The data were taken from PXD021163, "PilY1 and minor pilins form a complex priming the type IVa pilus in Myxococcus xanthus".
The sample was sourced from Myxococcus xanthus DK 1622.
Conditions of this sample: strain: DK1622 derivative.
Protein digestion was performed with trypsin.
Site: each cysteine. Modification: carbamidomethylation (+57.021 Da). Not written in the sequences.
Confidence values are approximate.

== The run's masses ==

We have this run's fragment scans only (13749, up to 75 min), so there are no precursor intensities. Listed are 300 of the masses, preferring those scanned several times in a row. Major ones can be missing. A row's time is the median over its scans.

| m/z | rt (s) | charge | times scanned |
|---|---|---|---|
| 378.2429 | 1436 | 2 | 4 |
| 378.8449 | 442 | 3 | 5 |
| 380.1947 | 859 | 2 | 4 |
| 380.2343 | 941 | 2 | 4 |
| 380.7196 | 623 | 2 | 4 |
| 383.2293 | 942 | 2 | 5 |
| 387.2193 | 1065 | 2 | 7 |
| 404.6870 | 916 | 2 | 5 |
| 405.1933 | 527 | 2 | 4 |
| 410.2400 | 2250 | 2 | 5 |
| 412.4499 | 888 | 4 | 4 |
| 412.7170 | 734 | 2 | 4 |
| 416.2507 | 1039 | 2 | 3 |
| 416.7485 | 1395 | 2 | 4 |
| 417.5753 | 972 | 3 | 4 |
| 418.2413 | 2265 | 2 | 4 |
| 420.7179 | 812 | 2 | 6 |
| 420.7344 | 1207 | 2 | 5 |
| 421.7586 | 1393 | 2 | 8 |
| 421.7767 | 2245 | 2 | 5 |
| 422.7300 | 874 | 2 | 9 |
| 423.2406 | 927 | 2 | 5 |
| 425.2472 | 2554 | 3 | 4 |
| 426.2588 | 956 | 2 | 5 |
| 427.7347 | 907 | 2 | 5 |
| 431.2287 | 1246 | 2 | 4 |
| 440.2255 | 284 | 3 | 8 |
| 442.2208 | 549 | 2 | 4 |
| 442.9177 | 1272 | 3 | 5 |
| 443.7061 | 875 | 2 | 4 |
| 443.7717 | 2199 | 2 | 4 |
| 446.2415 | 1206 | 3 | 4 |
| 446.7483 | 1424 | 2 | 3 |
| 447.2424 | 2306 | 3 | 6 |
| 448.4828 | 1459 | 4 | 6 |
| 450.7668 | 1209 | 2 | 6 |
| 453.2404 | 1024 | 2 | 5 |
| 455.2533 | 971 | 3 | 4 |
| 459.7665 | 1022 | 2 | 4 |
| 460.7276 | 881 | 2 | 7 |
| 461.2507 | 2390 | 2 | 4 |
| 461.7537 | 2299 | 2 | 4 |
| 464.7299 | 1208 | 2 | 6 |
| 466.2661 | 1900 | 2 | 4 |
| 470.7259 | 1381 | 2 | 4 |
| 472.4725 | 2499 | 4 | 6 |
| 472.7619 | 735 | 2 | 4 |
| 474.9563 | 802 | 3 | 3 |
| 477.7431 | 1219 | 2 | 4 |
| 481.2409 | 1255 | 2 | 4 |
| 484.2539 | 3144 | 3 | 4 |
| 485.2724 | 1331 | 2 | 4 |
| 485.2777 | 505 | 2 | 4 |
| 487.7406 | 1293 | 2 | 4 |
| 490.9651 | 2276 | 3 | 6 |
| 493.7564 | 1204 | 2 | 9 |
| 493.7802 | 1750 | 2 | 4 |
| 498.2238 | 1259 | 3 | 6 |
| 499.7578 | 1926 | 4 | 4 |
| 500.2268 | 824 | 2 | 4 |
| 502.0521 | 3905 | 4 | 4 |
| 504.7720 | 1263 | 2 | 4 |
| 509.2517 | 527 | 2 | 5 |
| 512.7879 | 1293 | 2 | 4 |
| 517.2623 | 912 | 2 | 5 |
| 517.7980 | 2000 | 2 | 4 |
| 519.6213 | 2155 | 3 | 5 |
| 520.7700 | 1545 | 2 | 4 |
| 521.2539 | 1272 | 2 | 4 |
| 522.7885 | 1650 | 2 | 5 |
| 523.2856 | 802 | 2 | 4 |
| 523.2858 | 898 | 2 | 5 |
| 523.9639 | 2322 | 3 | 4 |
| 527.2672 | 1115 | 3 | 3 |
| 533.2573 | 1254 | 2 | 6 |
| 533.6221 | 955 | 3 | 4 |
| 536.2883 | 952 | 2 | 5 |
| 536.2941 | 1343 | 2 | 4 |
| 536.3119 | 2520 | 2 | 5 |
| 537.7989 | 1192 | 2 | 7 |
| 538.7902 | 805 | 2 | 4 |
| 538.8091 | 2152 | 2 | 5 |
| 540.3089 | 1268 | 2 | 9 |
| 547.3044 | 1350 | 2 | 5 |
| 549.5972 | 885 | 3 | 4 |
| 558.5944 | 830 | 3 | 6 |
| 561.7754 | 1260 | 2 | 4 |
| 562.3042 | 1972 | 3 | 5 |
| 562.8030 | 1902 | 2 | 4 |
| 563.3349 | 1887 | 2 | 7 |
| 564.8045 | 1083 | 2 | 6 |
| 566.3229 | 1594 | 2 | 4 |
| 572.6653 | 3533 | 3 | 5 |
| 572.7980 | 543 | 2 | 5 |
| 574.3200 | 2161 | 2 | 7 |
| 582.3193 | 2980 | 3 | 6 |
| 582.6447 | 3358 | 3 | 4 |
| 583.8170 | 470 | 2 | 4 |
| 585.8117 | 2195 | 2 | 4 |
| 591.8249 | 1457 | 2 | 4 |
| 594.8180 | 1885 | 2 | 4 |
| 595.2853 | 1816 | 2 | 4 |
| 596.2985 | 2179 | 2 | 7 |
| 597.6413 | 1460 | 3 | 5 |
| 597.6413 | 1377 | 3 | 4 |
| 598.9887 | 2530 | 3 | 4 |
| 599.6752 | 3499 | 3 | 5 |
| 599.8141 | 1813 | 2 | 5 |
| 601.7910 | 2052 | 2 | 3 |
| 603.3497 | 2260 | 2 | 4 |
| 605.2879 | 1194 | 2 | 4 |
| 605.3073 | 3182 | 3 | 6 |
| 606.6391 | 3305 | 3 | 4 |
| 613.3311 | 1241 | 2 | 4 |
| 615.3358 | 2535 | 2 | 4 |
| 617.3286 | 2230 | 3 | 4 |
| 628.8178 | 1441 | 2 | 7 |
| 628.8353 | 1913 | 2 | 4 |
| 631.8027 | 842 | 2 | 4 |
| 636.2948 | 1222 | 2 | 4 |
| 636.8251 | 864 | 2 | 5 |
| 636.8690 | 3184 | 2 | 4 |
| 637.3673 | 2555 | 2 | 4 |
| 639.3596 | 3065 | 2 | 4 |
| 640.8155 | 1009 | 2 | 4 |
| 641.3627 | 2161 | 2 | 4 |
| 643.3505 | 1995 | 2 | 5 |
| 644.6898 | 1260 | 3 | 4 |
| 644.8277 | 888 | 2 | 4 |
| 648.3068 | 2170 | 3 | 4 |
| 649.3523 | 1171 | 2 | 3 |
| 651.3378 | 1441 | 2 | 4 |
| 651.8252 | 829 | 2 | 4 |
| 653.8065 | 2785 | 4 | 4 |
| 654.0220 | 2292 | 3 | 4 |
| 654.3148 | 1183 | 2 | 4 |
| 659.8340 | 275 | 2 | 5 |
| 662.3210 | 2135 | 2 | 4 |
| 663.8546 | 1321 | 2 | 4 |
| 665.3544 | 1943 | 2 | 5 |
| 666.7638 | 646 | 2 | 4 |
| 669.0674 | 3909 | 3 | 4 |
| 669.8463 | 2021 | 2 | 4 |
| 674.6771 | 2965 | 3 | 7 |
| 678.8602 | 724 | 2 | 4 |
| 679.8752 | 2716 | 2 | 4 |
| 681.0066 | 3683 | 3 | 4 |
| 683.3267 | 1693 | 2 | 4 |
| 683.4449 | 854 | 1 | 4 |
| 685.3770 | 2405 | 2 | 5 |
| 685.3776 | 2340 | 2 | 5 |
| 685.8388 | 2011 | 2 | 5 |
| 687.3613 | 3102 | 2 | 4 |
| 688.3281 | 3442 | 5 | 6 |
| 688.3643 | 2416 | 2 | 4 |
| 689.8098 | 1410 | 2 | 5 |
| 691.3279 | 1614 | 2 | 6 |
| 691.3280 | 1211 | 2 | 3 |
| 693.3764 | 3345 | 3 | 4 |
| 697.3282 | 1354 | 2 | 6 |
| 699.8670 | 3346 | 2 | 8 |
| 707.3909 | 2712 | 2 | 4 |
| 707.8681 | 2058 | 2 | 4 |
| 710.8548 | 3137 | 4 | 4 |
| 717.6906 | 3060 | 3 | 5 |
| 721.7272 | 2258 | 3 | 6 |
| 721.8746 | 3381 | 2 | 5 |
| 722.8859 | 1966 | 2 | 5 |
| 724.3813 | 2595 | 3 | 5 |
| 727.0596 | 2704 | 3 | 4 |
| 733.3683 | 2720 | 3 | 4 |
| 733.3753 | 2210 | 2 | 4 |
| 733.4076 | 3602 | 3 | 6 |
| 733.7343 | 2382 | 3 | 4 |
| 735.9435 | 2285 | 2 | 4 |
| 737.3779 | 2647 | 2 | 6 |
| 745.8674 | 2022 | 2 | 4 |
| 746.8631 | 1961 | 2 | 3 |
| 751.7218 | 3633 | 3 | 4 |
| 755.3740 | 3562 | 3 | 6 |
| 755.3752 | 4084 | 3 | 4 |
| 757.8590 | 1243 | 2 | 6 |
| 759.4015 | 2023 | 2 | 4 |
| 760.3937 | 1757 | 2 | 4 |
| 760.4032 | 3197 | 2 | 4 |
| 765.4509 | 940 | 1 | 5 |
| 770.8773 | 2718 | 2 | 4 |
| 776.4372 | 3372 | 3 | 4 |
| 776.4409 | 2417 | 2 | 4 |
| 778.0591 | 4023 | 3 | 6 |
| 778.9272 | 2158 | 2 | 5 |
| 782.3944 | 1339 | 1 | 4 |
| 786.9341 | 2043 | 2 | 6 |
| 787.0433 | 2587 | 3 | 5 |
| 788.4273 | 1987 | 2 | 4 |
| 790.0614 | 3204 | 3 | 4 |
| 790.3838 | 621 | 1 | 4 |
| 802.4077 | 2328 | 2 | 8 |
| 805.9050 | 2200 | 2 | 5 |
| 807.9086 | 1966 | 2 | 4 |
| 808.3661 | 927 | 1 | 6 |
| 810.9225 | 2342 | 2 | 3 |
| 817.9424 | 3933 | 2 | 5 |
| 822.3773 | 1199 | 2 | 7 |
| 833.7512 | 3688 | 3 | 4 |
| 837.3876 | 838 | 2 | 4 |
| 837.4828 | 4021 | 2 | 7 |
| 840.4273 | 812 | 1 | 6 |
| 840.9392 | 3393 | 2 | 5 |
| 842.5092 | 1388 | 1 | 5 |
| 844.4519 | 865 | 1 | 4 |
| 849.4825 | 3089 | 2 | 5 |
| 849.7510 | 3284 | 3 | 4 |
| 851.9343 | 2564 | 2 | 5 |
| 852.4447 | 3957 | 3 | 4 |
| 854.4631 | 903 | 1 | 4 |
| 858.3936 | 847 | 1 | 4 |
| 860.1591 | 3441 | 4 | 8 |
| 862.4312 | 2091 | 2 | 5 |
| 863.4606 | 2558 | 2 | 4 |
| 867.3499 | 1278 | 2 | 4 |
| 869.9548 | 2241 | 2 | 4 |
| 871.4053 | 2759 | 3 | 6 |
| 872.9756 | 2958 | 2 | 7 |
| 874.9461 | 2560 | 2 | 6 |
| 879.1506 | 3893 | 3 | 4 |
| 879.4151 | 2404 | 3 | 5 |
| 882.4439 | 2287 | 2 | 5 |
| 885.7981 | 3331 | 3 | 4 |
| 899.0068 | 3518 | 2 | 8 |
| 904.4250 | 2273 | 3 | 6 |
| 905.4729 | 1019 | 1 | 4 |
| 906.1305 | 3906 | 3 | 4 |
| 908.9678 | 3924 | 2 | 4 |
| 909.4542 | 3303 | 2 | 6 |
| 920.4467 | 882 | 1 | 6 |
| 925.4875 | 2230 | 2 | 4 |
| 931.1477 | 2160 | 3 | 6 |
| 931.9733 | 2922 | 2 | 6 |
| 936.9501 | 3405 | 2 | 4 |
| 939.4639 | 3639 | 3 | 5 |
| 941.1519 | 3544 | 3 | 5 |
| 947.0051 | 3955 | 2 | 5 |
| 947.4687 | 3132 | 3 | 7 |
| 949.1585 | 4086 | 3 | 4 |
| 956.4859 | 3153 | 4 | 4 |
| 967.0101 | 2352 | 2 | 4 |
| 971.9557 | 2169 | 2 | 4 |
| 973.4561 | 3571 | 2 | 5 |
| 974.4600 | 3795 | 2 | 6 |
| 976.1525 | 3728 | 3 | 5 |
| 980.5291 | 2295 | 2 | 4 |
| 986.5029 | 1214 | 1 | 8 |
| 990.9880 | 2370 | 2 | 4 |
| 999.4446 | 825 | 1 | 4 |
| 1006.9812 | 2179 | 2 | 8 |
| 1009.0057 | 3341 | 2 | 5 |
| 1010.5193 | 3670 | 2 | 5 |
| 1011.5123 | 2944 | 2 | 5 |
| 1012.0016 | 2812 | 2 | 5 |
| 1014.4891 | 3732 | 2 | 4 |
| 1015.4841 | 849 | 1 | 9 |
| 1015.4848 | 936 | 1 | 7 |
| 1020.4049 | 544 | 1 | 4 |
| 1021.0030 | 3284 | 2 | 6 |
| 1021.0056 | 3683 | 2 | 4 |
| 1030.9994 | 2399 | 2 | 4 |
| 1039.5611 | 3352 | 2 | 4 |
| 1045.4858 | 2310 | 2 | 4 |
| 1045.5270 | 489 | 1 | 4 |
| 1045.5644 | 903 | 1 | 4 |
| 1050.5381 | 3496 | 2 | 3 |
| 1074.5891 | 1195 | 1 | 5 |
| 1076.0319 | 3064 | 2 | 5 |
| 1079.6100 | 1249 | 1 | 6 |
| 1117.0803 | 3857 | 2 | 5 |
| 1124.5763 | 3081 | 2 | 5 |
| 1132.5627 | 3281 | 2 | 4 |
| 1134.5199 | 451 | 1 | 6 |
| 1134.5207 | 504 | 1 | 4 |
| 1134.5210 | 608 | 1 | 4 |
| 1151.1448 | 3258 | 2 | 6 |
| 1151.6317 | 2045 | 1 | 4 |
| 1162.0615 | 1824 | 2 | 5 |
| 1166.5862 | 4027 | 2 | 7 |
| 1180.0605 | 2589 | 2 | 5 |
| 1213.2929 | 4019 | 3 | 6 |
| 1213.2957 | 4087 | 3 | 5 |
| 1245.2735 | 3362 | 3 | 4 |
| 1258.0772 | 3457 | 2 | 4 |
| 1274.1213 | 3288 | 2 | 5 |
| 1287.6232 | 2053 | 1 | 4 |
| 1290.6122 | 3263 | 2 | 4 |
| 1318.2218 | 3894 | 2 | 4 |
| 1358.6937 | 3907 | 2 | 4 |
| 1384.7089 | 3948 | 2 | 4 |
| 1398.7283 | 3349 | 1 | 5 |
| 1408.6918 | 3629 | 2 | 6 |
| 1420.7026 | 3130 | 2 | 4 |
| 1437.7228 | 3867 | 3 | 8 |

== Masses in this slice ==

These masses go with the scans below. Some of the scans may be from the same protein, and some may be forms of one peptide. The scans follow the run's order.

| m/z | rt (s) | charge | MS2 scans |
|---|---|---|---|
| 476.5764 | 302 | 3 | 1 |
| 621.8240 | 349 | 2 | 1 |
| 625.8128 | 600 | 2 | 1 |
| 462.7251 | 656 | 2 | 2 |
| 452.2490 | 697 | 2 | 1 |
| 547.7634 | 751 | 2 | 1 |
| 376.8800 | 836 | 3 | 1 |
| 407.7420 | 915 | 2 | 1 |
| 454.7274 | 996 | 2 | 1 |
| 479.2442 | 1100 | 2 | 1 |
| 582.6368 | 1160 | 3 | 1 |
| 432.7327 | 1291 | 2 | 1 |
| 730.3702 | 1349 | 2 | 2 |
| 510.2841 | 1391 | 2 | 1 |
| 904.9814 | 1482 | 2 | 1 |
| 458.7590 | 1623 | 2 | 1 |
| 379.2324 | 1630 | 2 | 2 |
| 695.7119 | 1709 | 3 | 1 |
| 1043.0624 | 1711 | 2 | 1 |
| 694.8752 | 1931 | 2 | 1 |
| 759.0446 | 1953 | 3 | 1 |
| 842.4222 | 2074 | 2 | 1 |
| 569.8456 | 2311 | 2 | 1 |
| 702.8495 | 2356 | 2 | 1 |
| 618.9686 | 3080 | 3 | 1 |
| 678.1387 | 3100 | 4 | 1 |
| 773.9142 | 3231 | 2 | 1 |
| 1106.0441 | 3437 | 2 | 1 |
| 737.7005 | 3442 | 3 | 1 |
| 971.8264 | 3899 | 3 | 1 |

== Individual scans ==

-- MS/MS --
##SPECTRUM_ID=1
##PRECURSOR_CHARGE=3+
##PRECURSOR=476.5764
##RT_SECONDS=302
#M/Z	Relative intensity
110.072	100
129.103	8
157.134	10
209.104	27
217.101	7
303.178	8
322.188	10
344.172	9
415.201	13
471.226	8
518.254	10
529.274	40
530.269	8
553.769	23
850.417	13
Annotation: imm H 110.07 | a2 157.13 | int(AH) 209.10 | y2 303.18 | b3 322.19 | y12 3+ 415.20 | y10 2+ 518.25 | y4 529.27 | y11 2+ 553.77 | y7 850.42
Call: IAHAGGAPSHPEQR (90%)
From: Co-chaperone DjlA N-terminal domain-containing protein (MXAN_5979, Q1CZQ9)

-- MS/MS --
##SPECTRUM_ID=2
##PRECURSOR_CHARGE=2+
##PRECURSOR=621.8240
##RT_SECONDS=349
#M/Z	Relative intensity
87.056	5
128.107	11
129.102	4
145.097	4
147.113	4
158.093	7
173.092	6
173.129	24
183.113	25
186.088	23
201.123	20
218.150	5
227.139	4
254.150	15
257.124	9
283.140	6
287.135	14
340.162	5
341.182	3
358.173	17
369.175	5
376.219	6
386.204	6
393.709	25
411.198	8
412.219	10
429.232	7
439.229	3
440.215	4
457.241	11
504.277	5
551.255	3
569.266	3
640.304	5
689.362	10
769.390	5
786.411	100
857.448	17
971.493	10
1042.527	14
Annotation: imm N 87.06 | y1-H2O 129.10 | int(TA-CO) 145.10 | y1 147.11 | int(AN-CO) 158.09 | int(TA) 173.09 | a2 173.13 | b2-H2O 183.11 | int(AN) 186.09 | b2 201.12 | y2 218.15 | b3-H2O 254.15 | int(QQ) 257.12 | int(NAP) 283.14 | int(TAN) 287.14 | int(NAPG) 340.16 | int(TANA) 358.17 | b4-NH3 369.18 | y4 376.22 | b4 386.20 | y8 2+ 393.71 | int(PGQQ) 411.20 | y9 2+ 429.23 | b5-H2O 439.23 | b5-NH3 440.22 | b5 457.24 | y5 504.28 | int(PGQQSA) 569.27 | y7 689.36 | y8-NH3 769.39 | y8 786.41 | y9 857.45 | y10 971.49 | y11 1042.53
Call: VTANAPGQQSAAK (99%)
From: Serine/threonine protein kinase (MXAN_4700, Q1D3A7)

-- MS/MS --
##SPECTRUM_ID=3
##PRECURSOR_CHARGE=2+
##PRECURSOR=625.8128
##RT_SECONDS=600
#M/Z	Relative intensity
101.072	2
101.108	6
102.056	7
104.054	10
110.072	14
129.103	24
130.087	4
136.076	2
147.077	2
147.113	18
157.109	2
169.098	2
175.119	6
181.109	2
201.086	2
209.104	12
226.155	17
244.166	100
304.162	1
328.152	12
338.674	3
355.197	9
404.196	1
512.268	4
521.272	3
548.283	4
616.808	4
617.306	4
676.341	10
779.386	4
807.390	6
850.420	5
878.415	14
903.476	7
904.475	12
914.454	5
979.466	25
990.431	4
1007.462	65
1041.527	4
Annotation: imm Q 101.07 | imm K 101.11 | imm E 102.06 | imm M 104.05 | y1-H2O 129.10 | y1-NH3 130.09 | imm Y 136.08 | y1 147.11 | int(AE) 201.09 | y2-H2O 226.16 | y2 244.17 | b5 2+ 338.67 | y3-H2O 355.20 | b6 2+ 404.20 | b4 548.28 | p-H2O 2+ 616.81 | p-NH3 2+ 617.31 | b5 676.34 | a6 779.39 | b6 807.39 | a7 850.42 | b7 878.42 | a8 979.47 | b8-NH3 990.43 | b8 1007.46
Call: RVYEQMAEPK (99%)
From: NADH-quinone oxidoreductase subunit B (nuoB, Q1D8S3)

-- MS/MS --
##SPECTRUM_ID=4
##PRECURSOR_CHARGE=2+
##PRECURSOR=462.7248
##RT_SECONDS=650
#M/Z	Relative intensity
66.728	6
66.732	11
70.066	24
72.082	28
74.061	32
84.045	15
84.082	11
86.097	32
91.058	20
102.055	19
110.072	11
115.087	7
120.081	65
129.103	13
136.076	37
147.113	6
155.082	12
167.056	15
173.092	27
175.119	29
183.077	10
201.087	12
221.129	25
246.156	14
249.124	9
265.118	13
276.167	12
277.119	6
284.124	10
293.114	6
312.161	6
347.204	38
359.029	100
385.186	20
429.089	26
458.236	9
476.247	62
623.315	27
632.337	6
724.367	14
Annotation: imm T 74.06 | imm E-H2O 84.05 | a1 102.06 | imm F 120.08 | a2 173.09 | y1 175.12 | b2-H2O 183.08 | b2 201.09 | int(TF-CO) 221.13 | int(TF) 249.12 | y2 276.17 | int(FE) 277.12 | b3-H2O 284.12 | y5 2+ 312.16 | y3 347.20 | y4-H2O 458.24 | y4 476.25 | y5 623.32 | y6 724.37
Call: EATFEATR (99%)
From: FAD/NAD(P)-binding domain-containing protein (MXAN_0181, Q1DFV9)

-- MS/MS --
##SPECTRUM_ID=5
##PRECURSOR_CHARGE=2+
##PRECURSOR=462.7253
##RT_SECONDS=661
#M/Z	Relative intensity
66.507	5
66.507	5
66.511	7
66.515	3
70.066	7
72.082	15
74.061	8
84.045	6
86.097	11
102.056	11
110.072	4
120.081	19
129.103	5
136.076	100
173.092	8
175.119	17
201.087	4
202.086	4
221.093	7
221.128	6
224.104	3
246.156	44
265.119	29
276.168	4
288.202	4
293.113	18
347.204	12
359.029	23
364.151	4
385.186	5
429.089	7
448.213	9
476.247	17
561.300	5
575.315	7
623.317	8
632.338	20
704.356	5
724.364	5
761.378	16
Same precursor as scan 4 and at about the same time. Recurring here: that scan's b2, y1, y2, y3, y4, y5 and y6.
Annotation: imm T 74.06 | imm E-H2O 84.05 | a1 102.06 | imm F 120.08 | a2 173.09 | y1 175.12 | b2 201.09 | y2 276.17 | y3 347.20 | y4 476.25 | y5 623.32 | y6 724.36
Call: EATFEATR (99%)
From: FAD/NAD(P)-binding domain-containing protein (MXAN_0181, Q1DFV9)

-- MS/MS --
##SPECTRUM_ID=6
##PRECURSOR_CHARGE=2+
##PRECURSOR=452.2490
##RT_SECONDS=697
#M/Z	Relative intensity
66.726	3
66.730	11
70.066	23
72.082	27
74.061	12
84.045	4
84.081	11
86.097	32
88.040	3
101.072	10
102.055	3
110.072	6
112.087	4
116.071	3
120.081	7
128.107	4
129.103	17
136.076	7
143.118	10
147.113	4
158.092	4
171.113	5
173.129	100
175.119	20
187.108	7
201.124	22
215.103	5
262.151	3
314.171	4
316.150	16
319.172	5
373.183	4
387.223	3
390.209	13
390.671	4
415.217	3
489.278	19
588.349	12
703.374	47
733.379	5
Annotation: imm V 72.08 | a1 74.06 | imm D 88.04 | imm R-NH3 112.09 | int(VA-CO) 143.12 | y1-NH3 158.09 | int(VA) 171.11 | a2 173.13 | y1 175.12 | int(VD-CO) 187.11 | b2 201.12 | int(VD) 215.10 | y2 262.15 | int(VDV) 314.17 | b3 316.15 | y3 319.17 | y4-NH3 373.18 | a4 387.22 | y4 390.21 | b4 415.22 | y5 489.28 | y6 588.35 | y7 703.37
Call: TVDVVAGSR (99%)
From: Serine/threonine protein kinase (MXAN_4700, Q1D3A7)

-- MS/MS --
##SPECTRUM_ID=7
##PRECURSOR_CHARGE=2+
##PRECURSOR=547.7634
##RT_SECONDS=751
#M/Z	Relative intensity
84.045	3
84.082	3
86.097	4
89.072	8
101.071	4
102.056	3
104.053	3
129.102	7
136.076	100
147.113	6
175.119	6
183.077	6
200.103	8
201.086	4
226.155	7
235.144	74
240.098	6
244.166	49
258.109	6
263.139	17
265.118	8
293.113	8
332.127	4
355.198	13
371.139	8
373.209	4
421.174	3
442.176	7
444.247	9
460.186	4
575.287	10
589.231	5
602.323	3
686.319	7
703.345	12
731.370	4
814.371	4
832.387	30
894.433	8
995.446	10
Annotation: imm E-H2O 84.05 | imm K-NH3 84.08 | imm Q 101.07 | imm E 102.06 | imm M 104.05 | y1-H2O 129.10 | imm Y 136.08 | y1 147.11 | int(AE-H2O) 183.08 | int(AE) 201.09 | y2-H2O 226.16 | a2 235.14 | int(EQ-H2O) 240.10 | y2 244.17 | int(EQ) 258.11 | b2 263.14 | int(YE-CO) 265.12 | int(YE) 293.11 | int(MAE) 332.13 | y3-H2O 355.20 | y3 373.21 | int(YEQ) 421.17 | y4 444.25 | int(EQMA) 460.19 | y5 575.29 | y6-NH3 686.32 | y6 703.35 | y7-H2O 814.37 | y7 832.39 | y8 995.45
Call: VYEQMAEPK (99%)
From: NADH-quinone oxidoreductase subunit B (nuoB, Q1D8S3)

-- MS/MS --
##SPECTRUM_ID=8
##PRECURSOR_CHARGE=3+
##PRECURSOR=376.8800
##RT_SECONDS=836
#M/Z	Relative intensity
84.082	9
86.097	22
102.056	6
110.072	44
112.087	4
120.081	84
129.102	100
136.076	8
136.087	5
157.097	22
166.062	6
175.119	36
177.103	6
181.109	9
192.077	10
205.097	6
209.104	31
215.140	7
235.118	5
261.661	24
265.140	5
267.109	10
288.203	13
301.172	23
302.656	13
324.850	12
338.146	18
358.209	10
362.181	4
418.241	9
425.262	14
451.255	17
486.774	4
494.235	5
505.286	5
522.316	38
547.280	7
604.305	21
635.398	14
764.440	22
Annotation: imm L/I 86.10 | imm E 102.06 | imm H 110.07 | imm R-NH3 112.09 | a2 129.10 | b2 157.10 | y1 175.12 | int(AH-CO) 181.11 | int(AH) 209.10 | int(PH) 235.12 | y4 2+ 261.66 | int(HE) 267.11 | y2 288.20 | y7 3+ 301.17 | y8 3+ 324.85 | int(AHE) 338.15 | y3 425.26 | y7 2+ 451.26 | y8 2+ 486.77 | b5 494.24 | y4-NH3 505.29 | y4 522.32 | y5 635.40 | y6 764.44
Call: GVAHEIPHIR (99%)
From: Hydrolase, alpha/beta fold family (MXAN_7232, Q1CW78)

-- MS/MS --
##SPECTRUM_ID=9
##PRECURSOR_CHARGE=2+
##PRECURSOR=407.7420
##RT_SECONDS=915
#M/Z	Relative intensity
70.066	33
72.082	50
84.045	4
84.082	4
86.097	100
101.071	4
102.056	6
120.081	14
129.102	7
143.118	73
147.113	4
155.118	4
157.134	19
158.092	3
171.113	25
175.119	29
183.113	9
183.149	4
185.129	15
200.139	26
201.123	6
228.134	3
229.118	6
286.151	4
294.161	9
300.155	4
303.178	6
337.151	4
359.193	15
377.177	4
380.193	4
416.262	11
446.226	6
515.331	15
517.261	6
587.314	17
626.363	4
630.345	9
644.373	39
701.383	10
Annotation: imm V 72.08 | imm E-H2O 84.05 | imm L/I 86.10 | imm Q 101.07 | imm E 102.06 | a2 143.12 | y1-NH3 158.09 | b2 171.11 | y1 175.12 | int(VE-CO) 201.12 | int(VE) 229.12 | y2-NH3 286.15 | b3 300.16 | y2 303.18 | y3 416.26 | y4 515.33 | y5-H2O 626.36 | y5 644.37
Call: AVEVLQR (90%)
From: ABC transporter, ATP-binding protein (MXAN_1547, Q1DC24)
Likely also present: IALASPDK (2+), giving y1 147.11 | b2 185.13 | y3 359.19 | y4 446.23 | y5 517.26 | y6 630.35 | y7 701.38

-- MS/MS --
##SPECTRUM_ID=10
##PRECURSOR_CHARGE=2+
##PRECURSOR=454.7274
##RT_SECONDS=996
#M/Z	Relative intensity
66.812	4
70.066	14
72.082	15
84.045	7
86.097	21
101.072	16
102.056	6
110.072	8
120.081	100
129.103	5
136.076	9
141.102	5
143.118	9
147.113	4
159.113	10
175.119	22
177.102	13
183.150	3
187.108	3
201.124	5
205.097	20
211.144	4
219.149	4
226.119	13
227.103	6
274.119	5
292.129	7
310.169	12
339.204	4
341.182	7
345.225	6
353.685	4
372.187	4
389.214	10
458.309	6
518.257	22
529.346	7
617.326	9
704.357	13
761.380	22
Annotation: imm V 72.08 | imm E-H2O 84.05 | imm E 102.06 | imm F 120.08 | int(SV-CO) 159.11 | y1 175.12 | a2 177.10 | int(SV) 187.11 | b2 205.10 | b3-H2O 274.12 | b3 292.13 | y3-NH3 372.19 | y3 389.21 | y4 518.26 | y5 617.33 | y6 704.36 | y7 761.38
Call: FGSVEVDR (99%)
From: ABC transporter, ATP-binding protein (MXAN_1547, Q1DC24)

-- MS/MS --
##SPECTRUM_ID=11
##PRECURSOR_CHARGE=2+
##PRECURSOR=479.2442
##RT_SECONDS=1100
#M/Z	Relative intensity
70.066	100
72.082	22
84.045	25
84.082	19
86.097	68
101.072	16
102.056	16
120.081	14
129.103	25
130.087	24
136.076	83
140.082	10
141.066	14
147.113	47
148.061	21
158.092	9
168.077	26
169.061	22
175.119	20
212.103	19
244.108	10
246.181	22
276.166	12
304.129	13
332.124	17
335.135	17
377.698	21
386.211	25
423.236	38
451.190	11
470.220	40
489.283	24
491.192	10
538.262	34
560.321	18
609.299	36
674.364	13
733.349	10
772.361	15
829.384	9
Annotation: imm P 70.07 | imm V 72.08 | imm E-H2O 84.05 | imm K-NH3 84.08 | a1 102.06 | y1-H2O 129.10 | y1-NH3 130.09 | y1 147.11 | b2-H2O 169.06 | y2 246.18 | y7-NH3 2+ 377.70 | y7 2+ 386.21 | b5-H2O 451.19 | y4 489.28 | y5 560.32 | y6 674.36
Call: EGPNAGWVK (99%)
From: FAD/NAD(P)-binding domain-containing protein (MXAN_0181, Q1DFV9)
Likely also present: QGYADFTR (2+), giving y1 175.12 | y2 276.17 | y3 423.24 | y4 538.26 | y5 609.30 | y6 772.36 | y7 829.38

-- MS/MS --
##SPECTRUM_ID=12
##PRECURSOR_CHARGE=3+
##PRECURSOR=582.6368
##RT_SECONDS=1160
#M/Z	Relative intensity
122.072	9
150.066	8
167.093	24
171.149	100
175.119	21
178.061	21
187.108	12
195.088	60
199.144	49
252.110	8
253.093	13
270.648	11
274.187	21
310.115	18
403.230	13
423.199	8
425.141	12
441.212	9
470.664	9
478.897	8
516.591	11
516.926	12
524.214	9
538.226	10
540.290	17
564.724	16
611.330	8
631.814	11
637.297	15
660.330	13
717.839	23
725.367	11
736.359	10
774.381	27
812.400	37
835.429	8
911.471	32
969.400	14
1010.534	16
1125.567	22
Annotation: int(GH-CO) 167.09 | a2 171.15 | y1 175.12 | int(VS) 187.11 | int(GH) 195.09 | b2 199.14 | int(HD) 253.09 | y4 2+ 270.65 | y2 274.19 | int(DGH) 310.12 | y3 403.23 | int(IDGH) 423.20 | int(DGHD) 425.14 | y13 3+ 478.90 | y14 3+ 516.59 | y14 3+ isotope 516.93 | y4 540.29 | y5 611.33 | y11 2+ 631.81 | y12 2+ 660.33 | y13 2+ 717.84 | y6 725.37 | b7 736.36 | y14 2+ 774.38 | y7 812.40 | b8 835.43 | y8 911.47 | y9 1010.53 | y10 1125.57
Call: VVIDGHDVVSNAHEVR (99%)
From: ABC transporter, ATP-binding protein (MXAN_1547, Q1DC24)

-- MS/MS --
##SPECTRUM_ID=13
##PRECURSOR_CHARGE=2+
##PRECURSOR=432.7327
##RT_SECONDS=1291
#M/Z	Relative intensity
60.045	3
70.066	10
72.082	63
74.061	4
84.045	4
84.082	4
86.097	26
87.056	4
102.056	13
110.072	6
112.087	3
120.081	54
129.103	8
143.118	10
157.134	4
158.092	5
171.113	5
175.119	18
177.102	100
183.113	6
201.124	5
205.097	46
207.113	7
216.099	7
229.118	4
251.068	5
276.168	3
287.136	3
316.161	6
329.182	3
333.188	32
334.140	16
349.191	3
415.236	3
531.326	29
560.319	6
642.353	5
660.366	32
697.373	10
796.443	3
Annotation: imm V 72.08 | imm T 74.06 | imm E-H2O 84.05 | imm E 102.06 | imm R-NH3 112.09 | imm F 120.08 | y1-NH3 158.09 | y1 175.12 | a2 177.10 | int(EV-CO) 201.12 | b2 205.10 | int(EV) 229.12 | y2 276.17 | y3-NH3 316.16 | y3 333.19 | b3 334.14 | y5 531.33 | y6-H2O 642.35 | y6 660.37
Call: GFEVVGTR (99%)
From: Uncharacterized protein (MXAN_3989, Q1D5A4)

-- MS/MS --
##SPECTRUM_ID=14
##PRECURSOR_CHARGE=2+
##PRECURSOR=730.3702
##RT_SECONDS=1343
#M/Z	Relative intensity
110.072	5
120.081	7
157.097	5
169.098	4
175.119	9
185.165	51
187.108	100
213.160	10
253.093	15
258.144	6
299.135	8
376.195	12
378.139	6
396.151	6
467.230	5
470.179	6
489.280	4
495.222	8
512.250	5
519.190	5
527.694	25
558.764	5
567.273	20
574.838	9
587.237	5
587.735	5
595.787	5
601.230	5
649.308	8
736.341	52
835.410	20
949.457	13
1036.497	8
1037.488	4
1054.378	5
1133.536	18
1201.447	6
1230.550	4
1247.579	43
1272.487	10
Annotation: int(VG) 157.10 | int(VS-H2O) 169.10 | y1 175.12 | a2 185.17 | int(VS) 187.11 | b2 213.16 | int(PSN) 299.14 | y3 376.20 | y4 489.28 | y10-NH3 2+ 558.76 | y10 2+ 567.27 | y11 2+ 595.79 | y5 649.31 | y6 736.34 | y7 835.41 | y8 949.46 | y10 1133.54 | y12-NH3 1230.55 | y12 1247.58
Call: LVGGPSNVSCLSNR (99%)
From: FTP domain-containing protein (MXAN_3676, Q1D660)

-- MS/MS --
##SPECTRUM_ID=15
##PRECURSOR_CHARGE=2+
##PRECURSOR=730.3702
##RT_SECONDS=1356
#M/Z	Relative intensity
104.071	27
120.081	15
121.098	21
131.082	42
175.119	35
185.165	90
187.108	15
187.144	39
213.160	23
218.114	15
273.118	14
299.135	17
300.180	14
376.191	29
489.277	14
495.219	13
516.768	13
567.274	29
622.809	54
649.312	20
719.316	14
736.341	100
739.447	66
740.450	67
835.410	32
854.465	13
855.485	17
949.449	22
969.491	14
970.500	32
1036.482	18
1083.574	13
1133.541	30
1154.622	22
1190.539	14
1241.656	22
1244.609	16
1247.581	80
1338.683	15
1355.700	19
The same precursor as scan 14 and at about the same time. Shared peaks include that scan's y4, y5, y6, y7, y8, y10, y10 2+ and y12.
Annotation: y1 175.12 | a2 185.17 | int(VS) 187.11 | b2 213.16 | int(PSN) 299.14 | y3 376.19 | y4 489.28 | y10 2+ 567.27 | y5 649.31 | y6-NH3 719.32 | y6 736.34 | y7 835.41 | y8 949.45 | y9 1036.48 | y10 1133.54 | y11 1190.54 | y12 1247.58
Call: LVGGPSNVSCLSNR (99%)
From: FTP domain-containing protein (MXAN_3676, Q1D660)

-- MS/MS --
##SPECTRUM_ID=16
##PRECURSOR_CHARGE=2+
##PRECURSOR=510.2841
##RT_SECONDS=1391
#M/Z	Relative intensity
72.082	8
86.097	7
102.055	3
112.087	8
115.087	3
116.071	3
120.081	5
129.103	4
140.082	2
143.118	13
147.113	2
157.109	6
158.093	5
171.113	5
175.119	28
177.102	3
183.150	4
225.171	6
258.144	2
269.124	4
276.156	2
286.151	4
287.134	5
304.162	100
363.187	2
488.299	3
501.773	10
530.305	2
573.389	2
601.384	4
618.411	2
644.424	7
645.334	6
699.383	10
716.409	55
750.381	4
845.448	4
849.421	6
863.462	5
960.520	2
Annotation: imm L/I 86.10 | imm E 102.06 | imm R-NH3 112.09 | imm F 120.08 | y1-H2O 157.11 | y1-NH3 158.09 | y1 175.12 | y2-H2O 286.15 | y2-NH3 287.13 | y2 304.16 | b4 488.30 | p-NH3 2+ 501.77 | a5 573.39 | b5 601.38 | b6-NH3 699.38 | b6 716.41 | y6 750.38 | b7 845.45 | y7 863.46
Call: RIFALDER (99%)
From: Methyl-accepting chemotaxis protein (MCP) signaling domain (MXAN_3453, Q1D6S3)

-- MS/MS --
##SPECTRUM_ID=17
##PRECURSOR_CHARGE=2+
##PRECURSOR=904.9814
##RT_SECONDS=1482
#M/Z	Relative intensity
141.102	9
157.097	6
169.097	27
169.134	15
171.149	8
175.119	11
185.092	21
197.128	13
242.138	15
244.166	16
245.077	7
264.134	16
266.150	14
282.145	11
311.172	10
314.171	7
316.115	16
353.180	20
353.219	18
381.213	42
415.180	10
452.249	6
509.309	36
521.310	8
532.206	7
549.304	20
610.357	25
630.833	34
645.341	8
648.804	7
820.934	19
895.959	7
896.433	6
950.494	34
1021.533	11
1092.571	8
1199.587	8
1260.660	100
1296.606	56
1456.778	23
Annotation: a2 141.10 | int(PS-CO) 157.10 | b2 169.10 | int(PV-CO) 169.13 | int(PS) 185.09 | int(PV) 197.13 | y2 244.17 | int(PSP-H2O) 264.13 | b3 266.15 | int(PSP) 282.15 | int(PAAA) 311.17 | b4 353.18 | int(PSPV) 381.21 | y5 509.31 | a6 521.31 | b6 549.30 | y6 610.36 | y13 2+ 630.83 | y17 2+ 820.93 | y9 950.49 | y10 1021.53 | y11 1092.57 | y13 1260.66 | y15 1456.78
Call: PAPSPVPAAAPQDTPPAPK (90%)

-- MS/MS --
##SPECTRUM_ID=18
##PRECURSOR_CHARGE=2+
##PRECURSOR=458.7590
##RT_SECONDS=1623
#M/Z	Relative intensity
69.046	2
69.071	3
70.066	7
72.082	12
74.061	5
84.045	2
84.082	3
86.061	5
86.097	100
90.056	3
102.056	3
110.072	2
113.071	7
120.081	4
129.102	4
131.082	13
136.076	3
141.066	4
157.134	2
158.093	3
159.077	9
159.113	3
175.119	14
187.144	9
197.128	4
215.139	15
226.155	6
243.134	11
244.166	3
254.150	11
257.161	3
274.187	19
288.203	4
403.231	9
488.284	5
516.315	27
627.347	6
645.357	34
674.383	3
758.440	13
Annotation: imm V 72.08 | imm T 74.06 | imm E-H2O 84.05 | imm L/I 86.10 | imm E 102.06 | a2 131.08 | b2-H2O 141.07 | y1-NH3 158.09 | b2 159.08 | y1 175.12 | int(TI-CO) 187.14 | int(TI-H2O) 197.13 | int(TI) 215.14 | int(IE) 243.13 | a3 244.17 | b3-H2O 254.15 | y2-NH3 257.16 | y2 274.19 | y3 403.23 | y4 516.32 | y5-H2O 627.35 | y5 645.36 | y6 758.44
Call: GTIELEVR (99%)
From: ABC transporter, ATP-binding protein (MXAN_1547, Q1DC24)

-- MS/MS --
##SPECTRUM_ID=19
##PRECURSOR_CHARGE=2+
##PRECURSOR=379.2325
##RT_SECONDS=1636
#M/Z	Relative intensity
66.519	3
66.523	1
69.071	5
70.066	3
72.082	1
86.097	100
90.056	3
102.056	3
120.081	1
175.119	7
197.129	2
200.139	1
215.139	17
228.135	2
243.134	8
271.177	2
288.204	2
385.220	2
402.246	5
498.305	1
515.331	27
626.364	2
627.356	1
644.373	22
Annotation: imm L/I 86.10 | imm E 102.06 | y1 175.12 | a2 215.14 | int(GLG) 228.14 | b2 243.13 | y2-NH3 271.18 | y2 288.20 | y5-NH3 498.31 | y5 515.33 | y6-H2O 626.36 | y6 644.37
Call: LEGLGIR (65%); LQ(deam)GAVLR (5%)
More than one sequence is compatible with the scan.
From: Transcriptional regulator, TetR family (MXAN_2869, Q1D8E3), if the peptide is right

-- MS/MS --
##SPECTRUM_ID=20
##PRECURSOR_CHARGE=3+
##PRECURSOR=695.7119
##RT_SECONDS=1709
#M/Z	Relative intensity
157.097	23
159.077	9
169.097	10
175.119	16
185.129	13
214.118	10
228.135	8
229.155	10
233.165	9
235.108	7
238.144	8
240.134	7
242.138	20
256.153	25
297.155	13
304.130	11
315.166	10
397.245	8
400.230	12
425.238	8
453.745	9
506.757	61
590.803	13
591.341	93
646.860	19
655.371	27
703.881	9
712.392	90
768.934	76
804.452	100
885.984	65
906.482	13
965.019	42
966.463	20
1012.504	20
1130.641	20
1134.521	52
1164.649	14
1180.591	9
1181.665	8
Annotation: b2 157.10 | int(GT) 159.08 | y1 175.12 | int(AL) 185.13 | b3 214.12 | int(LN) 228.14 | int(YA) 235.11 | b4-H2O 297.16 | b4 315.17 | y3 400.23 | y11 2+ 591.34 | y12-NH3 2+ 646.86 | y12 2+ 655.37 | y13-NH3 2+ 703.88 | y13 2+ 712.39 | y14 2+ 768.93 | y15 2+ 804.45 | y16 2+ 885.98 | y18 2+ 965.02 | y11-NH3 1164.65 | y11 1181.67
Call: GVGTYALNQPTTGVGIRPQR (99%)
From: FTP domain-containing protein (MXAN_3676, Q1D660)

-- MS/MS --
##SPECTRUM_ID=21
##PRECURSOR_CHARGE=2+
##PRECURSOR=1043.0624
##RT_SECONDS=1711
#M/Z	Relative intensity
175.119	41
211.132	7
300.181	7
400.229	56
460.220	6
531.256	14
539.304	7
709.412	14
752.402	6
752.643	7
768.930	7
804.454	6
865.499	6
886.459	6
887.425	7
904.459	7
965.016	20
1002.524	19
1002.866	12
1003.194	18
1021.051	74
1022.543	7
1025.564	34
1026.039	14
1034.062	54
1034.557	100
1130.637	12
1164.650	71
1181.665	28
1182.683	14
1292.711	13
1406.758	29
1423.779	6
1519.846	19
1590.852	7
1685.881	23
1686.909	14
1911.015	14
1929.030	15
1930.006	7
The same neutral mass as scan 20, in a different charge state and at about the same time. Shared peaks include scan 20's y1, y3, y11, y14 2+, y15 2+ and y18 2+.
Annotation: y1 175.12 | y3 400.23 | b5-H2O 460.22 | b6-H2O 531.26 | y4-NH3 539.30 | y6-NH3 709.41 | y14 2+ 768.93 | y15 2+ 804.45 | y8-NH3 865.50 | b9-NH3 887.43 | b9 904.46 | y18 2+ 965.02 | p-H2O 2+ 1034.06 | p-NH3 2+ 1034.56 | y11-NH3 1164.65 | y11 1181.67 | y12-NH3 1292.71 | y13-NH3 1406.76 | y13 1423.78 | y14-NH3 1519.85 | y15-NH3 1590.85 | b17 1685.88 | b19 1911.02 | y18 1929.03
Call: GVGTYALNQPTTGVGIRPQR (90%)
From: FTP domain-containing protein (MXAN_3676, Q1D660)

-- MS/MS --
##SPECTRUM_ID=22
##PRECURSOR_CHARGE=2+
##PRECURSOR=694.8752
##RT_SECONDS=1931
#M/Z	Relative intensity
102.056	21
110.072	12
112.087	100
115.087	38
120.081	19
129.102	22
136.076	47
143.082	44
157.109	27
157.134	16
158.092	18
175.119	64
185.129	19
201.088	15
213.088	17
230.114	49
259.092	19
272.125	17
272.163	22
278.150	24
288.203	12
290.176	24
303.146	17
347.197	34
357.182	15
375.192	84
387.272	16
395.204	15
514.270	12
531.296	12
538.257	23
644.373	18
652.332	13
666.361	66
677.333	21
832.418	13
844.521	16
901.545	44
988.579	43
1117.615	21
Annotation: imm E 102.06 | imm R-NH3 112.09 | a2 115.09 | b2 143.08 | y1-H2O 157.11 | y1-NH3 158.09 | y1 175.12 | b3 272.13 | int(SAL) 272.16 | y2 288.20 | y3 387.27 | y8 844.52 | y9 901.55 | y10 988.58 | y11 1117.62
Call: AAEESGSSALVVLR (99%)
From: Beta-lactamase (MXAN_6450, Q1CYE9)

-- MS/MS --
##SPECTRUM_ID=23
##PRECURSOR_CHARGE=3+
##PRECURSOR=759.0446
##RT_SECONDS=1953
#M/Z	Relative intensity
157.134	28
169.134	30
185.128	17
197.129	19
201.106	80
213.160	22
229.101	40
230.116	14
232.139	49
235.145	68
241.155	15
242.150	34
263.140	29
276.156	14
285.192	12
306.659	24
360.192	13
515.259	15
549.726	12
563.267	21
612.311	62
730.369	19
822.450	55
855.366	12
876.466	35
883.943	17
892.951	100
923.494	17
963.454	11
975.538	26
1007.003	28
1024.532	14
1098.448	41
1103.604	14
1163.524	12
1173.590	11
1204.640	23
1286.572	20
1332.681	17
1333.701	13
Annotation: int(PV-CO) 169.13 | int(PV) 197.13 | int(PM-CO) 201.11 | int(PM) 229.10 | y2 232.14 | a2 235.15 | b2 263.14 | y6 2+ 306.66 | b3 360.19 | y5 515.26 | y6 612.31 | y14 2+ 730.37 | y8 822.45 | y17-H2O 2+ 883.94 | y17 2+ 892.95 | y9 923.49 | y19 2+ 1007.00
Call: VYPMPVESPNHTTPLPPADGR (99%)
From: FTP domain-containing protein (MXAN_3676, Q1D660)

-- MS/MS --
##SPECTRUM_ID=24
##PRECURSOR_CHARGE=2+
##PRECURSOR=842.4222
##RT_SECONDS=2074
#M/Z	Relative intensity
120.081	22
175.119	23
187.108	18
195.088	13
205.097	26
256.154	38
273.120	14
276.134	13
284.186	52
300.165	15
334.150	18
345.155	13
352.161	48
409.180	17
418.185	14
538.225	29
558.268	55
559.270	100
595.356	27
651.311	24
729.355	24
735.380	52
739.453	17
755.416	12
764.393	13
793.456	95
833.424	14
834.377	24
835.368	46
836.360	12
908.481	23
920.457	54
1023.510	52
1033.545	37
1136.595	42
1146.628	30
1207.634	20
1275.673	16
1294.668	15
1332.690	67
Annotation: y1 175.12 | a2 187.11 | b3-H2O 334.15 | b3 352.16 | b4 409.18 | b5 538.23 | b6 651.31 | y13 2+ 735.38 | b7 764.39 | y7 833.42 | y8 920.46 | y9 1033.55 | y10 1146.63 | y11 1275.67 | y12 1332.69
Call: DVHGELISTLSHGYR (90%)
From: ABC transporter, ATP-binding protein (MXAN_1547, Q1DC24)

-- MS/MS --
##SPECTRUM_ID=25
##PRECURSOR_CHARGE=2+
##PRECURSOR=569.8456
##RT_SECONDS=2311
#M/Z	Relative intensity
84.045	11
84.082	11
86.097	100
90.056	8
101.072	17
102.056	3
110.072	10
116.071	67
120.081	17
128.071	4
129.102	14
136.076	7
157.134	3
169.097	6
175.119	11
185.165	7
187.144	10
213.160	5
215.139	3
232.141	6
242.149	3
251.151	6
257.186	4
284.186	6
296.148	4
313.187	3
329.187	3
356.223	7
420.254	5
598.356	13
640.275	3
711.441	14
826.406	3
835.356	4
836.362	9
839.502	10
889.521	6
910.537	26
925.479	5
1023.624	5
Annotation: imm E-H2O 84.05 | imm K-NH3 84.08 | imm L/I 86.10 | imm Q 101.07 | imm E 102.06 | y1 116.07 | int(IQ) 242.15 | int(AIQ) 313.19 | b7 2+ 356.22 | b8 2+ 420.25 | b6 598.36 | b7 711.44 | b8 839.50 | b9 910.54 | b10 1023.62
Call: KAVVEAIQAIP (99%)
From: Uncharacterized protein (MXAN_3989, Q1D5A4)

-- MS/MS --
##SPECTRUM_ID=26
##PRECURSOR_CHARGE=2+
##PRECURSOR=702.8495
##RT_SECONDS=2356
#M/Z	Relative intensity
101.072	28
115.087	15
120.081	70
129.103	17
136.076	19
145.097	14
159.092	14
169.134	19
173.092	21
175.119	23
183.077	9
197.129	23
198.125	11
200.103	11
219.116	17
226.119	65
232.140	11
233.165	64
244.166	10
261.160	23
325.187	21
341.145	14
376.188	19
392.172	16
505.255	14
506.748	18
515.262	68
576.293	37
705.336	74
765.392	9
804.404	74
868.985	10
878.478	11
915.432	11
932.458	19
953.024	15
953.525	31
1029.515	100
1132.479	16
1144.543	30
Annotation: imm Q 101.07 | imm F 120.08 | y1 175.12 | int(PQ-CO) 198.13 | int(PQ) 226.12 | y2 232.14 | a2 233.17 | b2 261.16 | int(PQV) 325.19 | int(DPQ) 341.15 | b3 376.19 | y3 392.17 | y4 505.26 | y9-NH3 2+ 506.75 | y9 2+ 515.26 | y5 576.29 | y6 705.34 | y7 804.40 | y8-NH3 915.43 | y8 932.46 | y9 1029.52 | y10 1144.54
Call: LFDPQVEALCGR (99%)
From: Hydrolase, alpha/beta fold family (MXAN_7232, Q1CW78)

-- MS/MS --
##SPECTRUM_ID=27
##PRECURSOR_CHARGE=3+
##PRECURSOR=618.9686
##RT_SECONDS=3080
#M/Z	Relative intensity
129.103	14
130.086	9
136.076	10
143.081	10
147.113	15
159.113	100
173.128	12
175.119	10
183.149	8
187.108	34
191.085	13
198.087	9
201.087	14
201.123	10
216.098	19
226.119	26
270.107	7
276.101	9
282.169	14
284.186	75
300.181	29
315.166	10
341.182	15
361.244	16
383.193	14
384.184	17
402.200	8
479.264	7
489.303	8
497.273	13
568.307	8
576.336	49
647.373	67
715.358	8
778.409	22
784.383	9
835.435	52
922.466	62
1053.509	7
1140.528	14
Annotation: y1-H2O 129.10 | y1-NH3 130.09 | y1 147.11 | a2 159.11 | int(SL-CO) 173.13 | b2 187.11 | int(QS-H2O) 198.09 | int(AE) 201.09 | int(SL) 201.12 | int(QS) 216.10 | int(MSG) 276.10 | b3 315.17 | y3 361.24 | b4-H2O 384.18 | b4 402.20 | y4 489.30 | b5-H2O 497.27 | b6-H2O 568.31 | y5 576.34 | y6 647.37 | b7 715.36 | y7 778.41 | b8-H2O 784.38 | y8 835.44 | y9 922.47 | y10 1053.51
Call: SVQSLAESMSGMASQTLK (99%)
From: Methyl-accepting chemotaxis protein (MCP) signaling domain (MXAN_3453, Q1D6S3)

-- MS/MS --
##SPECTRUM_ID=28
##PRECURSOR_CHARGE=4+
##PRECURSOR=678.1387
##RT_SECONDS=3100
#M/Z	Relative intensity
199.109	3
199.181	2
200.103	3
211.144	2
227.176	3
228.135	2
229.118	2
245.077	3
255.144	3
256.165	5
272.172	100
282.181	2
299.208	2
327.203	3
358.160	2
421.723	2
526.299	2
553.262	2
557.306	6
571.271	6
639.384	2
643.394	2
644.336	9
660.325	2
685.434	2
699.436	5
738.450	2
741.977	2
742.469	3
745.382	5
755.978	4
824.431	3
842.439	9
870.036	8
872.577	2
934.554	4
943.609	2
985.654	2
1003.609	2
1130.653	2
Annotation: int(PT) 199.11 | int(LL-CO) 199.18 | int(AQ) 200.10 | int(LL) 227.18 | int(GVA) 228.14 | int(LD) 229.12 | int(DE) 245.08 | y2-NH3 255.14 | b3 256.17 | y2 272.17 | int(PAL) 282.18 | a4 299.21 | b4 327.20 | int(LDE) 358.16 | y8 2+ 421.72 | b6 526.30 | y5 557.31 | int(PTSGLD) 571.27 | b7 639.38 | y6 644.34 | b14 2+ 699.44 | b8 738.45 | y7 745.38 | b15 2+ 755.98 | y8-H2O 824.43 | y8 842.44 | b17 2+ 870.04 | b18 2+ 934.55 | b10 1003.61
Call: VGVAQALVHKPALLILDEPTSGLDPR (99%)
From: ABC transporter, ATP-binding protein (MXAN_1547, Q1DC24)

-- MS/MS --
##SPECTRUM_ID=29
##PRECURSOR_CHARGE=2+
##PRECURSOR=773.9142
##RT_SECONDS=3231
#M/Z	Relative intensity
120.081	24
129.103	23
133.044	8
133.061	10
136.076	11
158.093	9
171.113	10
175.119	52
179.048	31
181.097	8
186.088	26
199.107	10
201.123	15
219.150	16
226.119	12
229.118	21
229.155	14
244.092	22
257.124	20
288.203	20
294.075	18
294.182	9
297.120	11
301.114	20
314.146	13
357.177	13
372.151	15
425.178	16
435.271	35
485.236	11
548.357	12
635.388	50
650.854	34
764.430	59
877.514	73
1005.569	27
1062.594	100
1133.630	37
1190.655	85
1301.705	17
Annotation: imm F 120.08 | y1-NH3 158.09 | y1 175.12 | int(QG) 186.09 | a2 201.12 | b2 229.12 | int(DQ) 244.09 | int(QGA) 257.12 | y2 288.20 | int(DQG) 301.11 | int(QGAG) 314.15 | b3 357.18 | int(DQGA) 372.15 | y3 435.27 | b5 485.24 | y4 548.36 | y5 635.39 | y12-H2O 2+ 650.85 | y6 764.43 | y7 877.51 | y8 1005.57 | y9 1062.59 | y10 1133.63 | y11 1190.66
Call: LDQGAGQLESIFLR (99%)
From: ABC transporter, ATP-binding protein (MXAN_1547, Q1DC24)

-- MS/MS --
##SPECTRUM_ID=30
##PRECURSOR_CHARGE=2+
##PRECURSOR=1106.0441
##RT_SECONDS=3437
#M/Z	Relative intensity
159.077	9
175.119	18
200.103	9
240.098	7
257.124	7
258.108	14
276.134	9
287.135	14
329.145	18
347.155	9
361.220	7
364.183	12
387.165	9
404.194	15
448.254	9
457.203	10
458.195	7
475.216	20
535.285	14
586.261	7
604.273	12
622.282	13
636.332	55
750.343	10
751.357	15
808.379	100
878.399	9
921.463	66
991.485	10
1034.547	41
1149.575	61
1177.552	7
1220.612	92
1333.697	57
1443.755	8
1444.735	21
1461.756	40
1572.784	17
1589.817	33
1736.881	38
Annotation: int(SA) 159.08 | y1 175.12 | int(AQ) 200.10 | int(QQ) 257.12 | b3-H2O 258.11 | int(QF) 276.13 | int(SAQ) 287.14 | b4-H2O 329.15 | b4 347.16 | y3 361.22 | int(QFQ) 404.19 | y4 448.25 | b5-H2O 457.20 | b5 475.22 | y5 535.29 | b6-H2O 604.27 | b6 622.28 | y6 636.33 | b7 750.34 | y7 751.36 | y8 808.38 | b8 878.40 | y9 921.46 | b9 991.49 | y10 1034.55 | y11 1149.58 | b11 1177.55 | y12 1220.61 | y13 1333.70 | y14-H2O 1443.76 | y14-NH3 1444.74 | y14 1461.76 | y15-NH3 1572.78 | y15 1589.82 | y16 1736.88
Call: TSSAQFQQLADIIGDTSSSVR (99%)
From: Methyl-accepting chemotaxis protein (MCP) signaling domain (MXAN_3453, Q1D6S3)

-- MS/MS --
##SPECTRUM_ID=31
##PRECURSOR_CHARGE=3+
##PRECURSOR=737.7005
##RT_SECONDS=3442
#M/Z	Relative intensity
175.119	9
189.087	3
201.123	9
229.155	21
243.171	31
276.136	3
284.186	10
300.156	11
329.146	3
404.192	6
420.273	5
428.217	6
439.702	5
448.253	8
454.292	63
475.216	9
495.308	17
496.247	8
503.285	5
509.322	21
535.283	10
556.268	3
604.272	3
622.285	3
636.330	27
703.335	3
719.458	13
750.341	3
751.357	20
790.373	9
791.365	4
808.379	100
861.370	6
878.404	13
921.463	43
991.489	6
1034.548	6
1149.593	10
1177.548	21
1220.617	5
The same neutral mass as scan 30, at another charge and at about the same time. Recurring here: scan 30's y4, y5, y6, y7, y8, y9, y10 and y12.
Annotation: y1 175.12 | b2 189.09 | int(QF) 276.14 | int(LAD) 300.16 | b4-H2O 329.15 | int(QFQ) 404.19 | int(QLAD) 428.22 | y4 448.25 | b5 475.22 | y5 535.28 | b6-H2O 604.27 | b6 622.29 | y6 636.33 | b7 750.34 | y7 751.36 | y8-H2O 790.37 | y8 808.38 | b8-NH3 861.37 | b8 878.40 | y9 921.46 | b9 991.49 | y10 1034.55 | b11 1177.55 | y12 1220.62
Call: TSSAQFQQLADIIGDTSSSVR (99%)
From: Methyl-accepting chemotaxis protein (MCP) signaling domain (MXAN_3453, Q1D6S3)

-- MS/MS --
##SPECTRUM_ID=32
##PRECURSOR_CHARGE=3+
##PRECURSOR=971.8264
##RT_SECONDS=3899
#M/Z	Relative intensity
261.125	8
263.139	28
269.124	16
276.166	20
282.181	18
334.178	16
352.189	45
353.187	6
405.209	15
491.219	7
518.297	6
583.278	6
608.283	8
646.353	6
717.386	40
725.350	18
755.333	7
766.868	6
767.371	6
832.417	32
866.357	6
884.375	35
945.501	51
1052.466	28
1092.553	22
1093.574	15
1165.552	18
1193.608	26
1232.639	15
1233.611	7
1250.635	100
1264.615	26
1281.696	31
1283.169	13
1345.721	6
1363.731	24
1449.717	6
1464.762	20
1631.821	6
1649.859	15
Annotation: y2 276.17 | int(PAL) 282.18 | y3 405.21 | b10 2+ 491.22 | y4 518.30 | b12 2+ 583.28 | b7-H2O 608.28 | y5 646.35 | y6 717.39 | b15 2+ 725.35 | b8 755.33 | b16-H2O 2+ 766.87 | b16-NH3 2+ 767.37 | y7 832.42 | b9-H2O 866.36 | b9 884.38 | y8 945.50 | b11 1052.47 | y9 1092.55 | b12 1165.55 | y10 1193.61 | y11-H2O 1232.64 | y11-NH3 1233.61 | y11 1250.64 | b13 1264.62 | y12-H2O 1345.72 | y12 1363.73 | b15 1449.72 | y13 1464.76 | y15-H2O 1631.82 | y15 1649.86
Call: GGHSSTVEEPALVNATLGTFLDAQLETR (99%)
From: Hydrolase, alpha/beta fold family (MXAN_7232, Q1CW78)

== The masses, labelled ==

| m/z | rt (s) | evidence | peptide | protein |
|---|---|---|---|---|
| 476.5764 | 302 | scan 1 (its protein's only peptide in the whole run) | IAHAGGAPSHPEQR | Co-chaperone DjlA N-terminal domain-containing protein (Q1CZQ9) (rests on one peptide) |
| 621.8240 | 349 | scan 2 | VTANAPGQQSAAK | Serine/threonine protein kinase (Q1D3A7) |
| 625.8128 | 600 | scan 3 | RVYEQMAEPK | nuoB |
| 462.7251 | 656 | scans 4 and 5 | EATFEATR | FAD/NAD(P)-binding domain-containing protein (Q1DFV9) |
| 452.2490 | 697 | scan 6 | TVDVVAGSR | Serine/threonine protein kinase (Q1D3A7) |
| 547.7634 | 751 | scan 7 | VYEQMAEPK | nuoB |
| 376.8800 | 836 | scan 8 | GVAHEIPHIR | Hydrolase, alpha/beta fold family (Q1CW78) |
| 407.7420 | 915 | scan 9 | AVEVLQR | ABC transporter, ATP-binding protein (Q1DC24) |
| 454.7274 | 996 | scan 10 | FGSVEVDR | ABC transporter, ATP-binding protein (Q1DC24) |
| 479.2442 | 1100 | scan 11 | EGPNAGWVK | FAD/NAD(P)-binding domain-containing protein (Q1DFV9) |
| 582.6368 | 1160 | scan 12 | VVIDGHDVVSNAHEVR | ABC transporter, ATP-binding protein (Q1DC24) |
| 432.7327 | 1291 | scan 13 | GFEVVGTR | Uncharacterized protein (Q1D5A4) |
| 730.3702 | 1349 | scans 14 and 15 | LVGGPSNVSCLSNR | FTP domain-containing protein (Q1D660) |
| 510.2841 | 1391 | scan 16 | RIFALDER | Methyl-accepting chemotaxis protein (MCP) signaling domain (Q1D6S3) |
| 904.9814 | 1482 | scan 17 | PAPSPVPAAAPQDTPPAPK | - |
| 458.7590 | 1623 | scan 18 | GTIELEVR | ABC transporter, ATP-binding protein (Q1DC24) |
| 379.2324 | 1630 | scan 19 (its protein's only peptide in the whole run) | LEGLGIR (uncertain) | Transcriptional regulator, TetR family (Q1D8E3), if the peptide is right (rests on one peptide) |
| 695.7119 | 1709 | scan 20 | GVGTYALNQPTTGVGIRPQR | FTP domain-containing protein (Q1D660) |
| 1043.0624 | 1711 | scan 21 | GVGTYALNQPTTGVGIRPQR | FTP domain-containing protein (Q1D660) |
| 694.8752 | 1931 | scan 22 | AAEESGSSALVVLR | Beta-lactamase (Q1CYE9) |
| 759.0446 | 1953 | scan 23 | VYPMPVESPNHTTPLPPADGR | FTP domain-containing protein (Q1D660) |
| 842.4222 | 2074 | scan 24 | DVHGELISTLSHGYR | ABC transporter, ATP-binding protein (Q1DC24) |
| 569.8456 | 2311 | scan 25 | KAVVEAIQAIP | Uncharacterized protein (Q1D5A4) |
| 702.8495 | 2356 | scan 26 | LFDPQVEALCGR | Hydrolase, alpha/beta fold family (Q1CW78) |
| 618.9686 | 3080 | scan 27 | SVQSLAESMSGMASQTLK | Methyl-accepting chemotaxis protein (MCP) signaling domain (Q1D6S3) |
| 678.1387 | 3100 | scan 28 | VGVAQALVHKPALLILDEPTSGLDPR | ABC transporter, ATP-binding protein (Q1DC24) |
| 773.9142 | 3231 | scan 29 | LDQGAGQLESIFLR | ABC transporter, ATP-binding protein (Q1DC24) |
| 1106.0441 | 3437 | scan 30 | TSSAQFQQLADIIGDTSSSVR | Methyl-accepting chemotaxis protein (MCP) signaling domain (Q1D6S3) |
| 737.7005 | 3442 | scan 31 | TSSAQFQQLADIIGDTSSSVR | Methyl-accepting chemotaxis protein (MCP) signaling domain (Q1D6S3) |
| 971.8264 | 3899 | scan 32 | GGHSSTVEEPALVNATLGTFLDAQLETR | Hydrolase, alpha/beta fold family (Q1CW78) |

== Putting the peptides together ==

- Scans 2 and 6: 2 peptides of Serine/threonine protein kinase (MXAN_4700, Q1D3A7). These scans cover residues 668-689 of its 941 residues.
- Scans 3 and 7: 2 peptides of NADH-quinone oxidoreductase subunit B (nuoB, Q1D8S3). These scans cover residues 95-104 of its 187 residues.
- Scans 4, 5 and 11: 2 peptides of FAD/NAD(P)-binding domain-containing protein (MXAN_0181, Q1DFV9). These scans cover residues 274-281 and 316-324 of its 443 residues.
- Scans 8, 26 and 32: 3 peptides of Hydrolase, alpha/beta fold family (MXAN_7232, Q1CW78). These scans cover residues 35-46, 197-206 and 243-270 of its 275 residues.
- Scans 9, 10, 12, 18, 24, 28 and 29: 7 peptides of ABC transporter, ATP-binding protein (MXAN_1547, Q1DC24). These scans cover residues 58-73, 124-138, 141-166, 226-233, 239-253 and 287-300 of its 309 residues.
- Scans 13 and 25: 2 peptides of Uncharacterized protein (MXAN_3989, Q1D5A4). These scans cover residues 103-110 and 195-205 of its 205 residues.
- Scans 14, 15, 20, 21 and 23: 3 peptides of FTP domain-containing protein (MXAN_3676, Q1D660). These scans cover residues 295-315, 493-506 and 534-553 of its 697 residues.
- Scans 16, 27, 30 and 31: 3 peptides of Methyl-accepting chemotaxis protein (MCP) signaling domain (MXAN_3453, Q1D6S3). These scans cover residues 542-549, 643-663 and 706-723 of its 737 residues.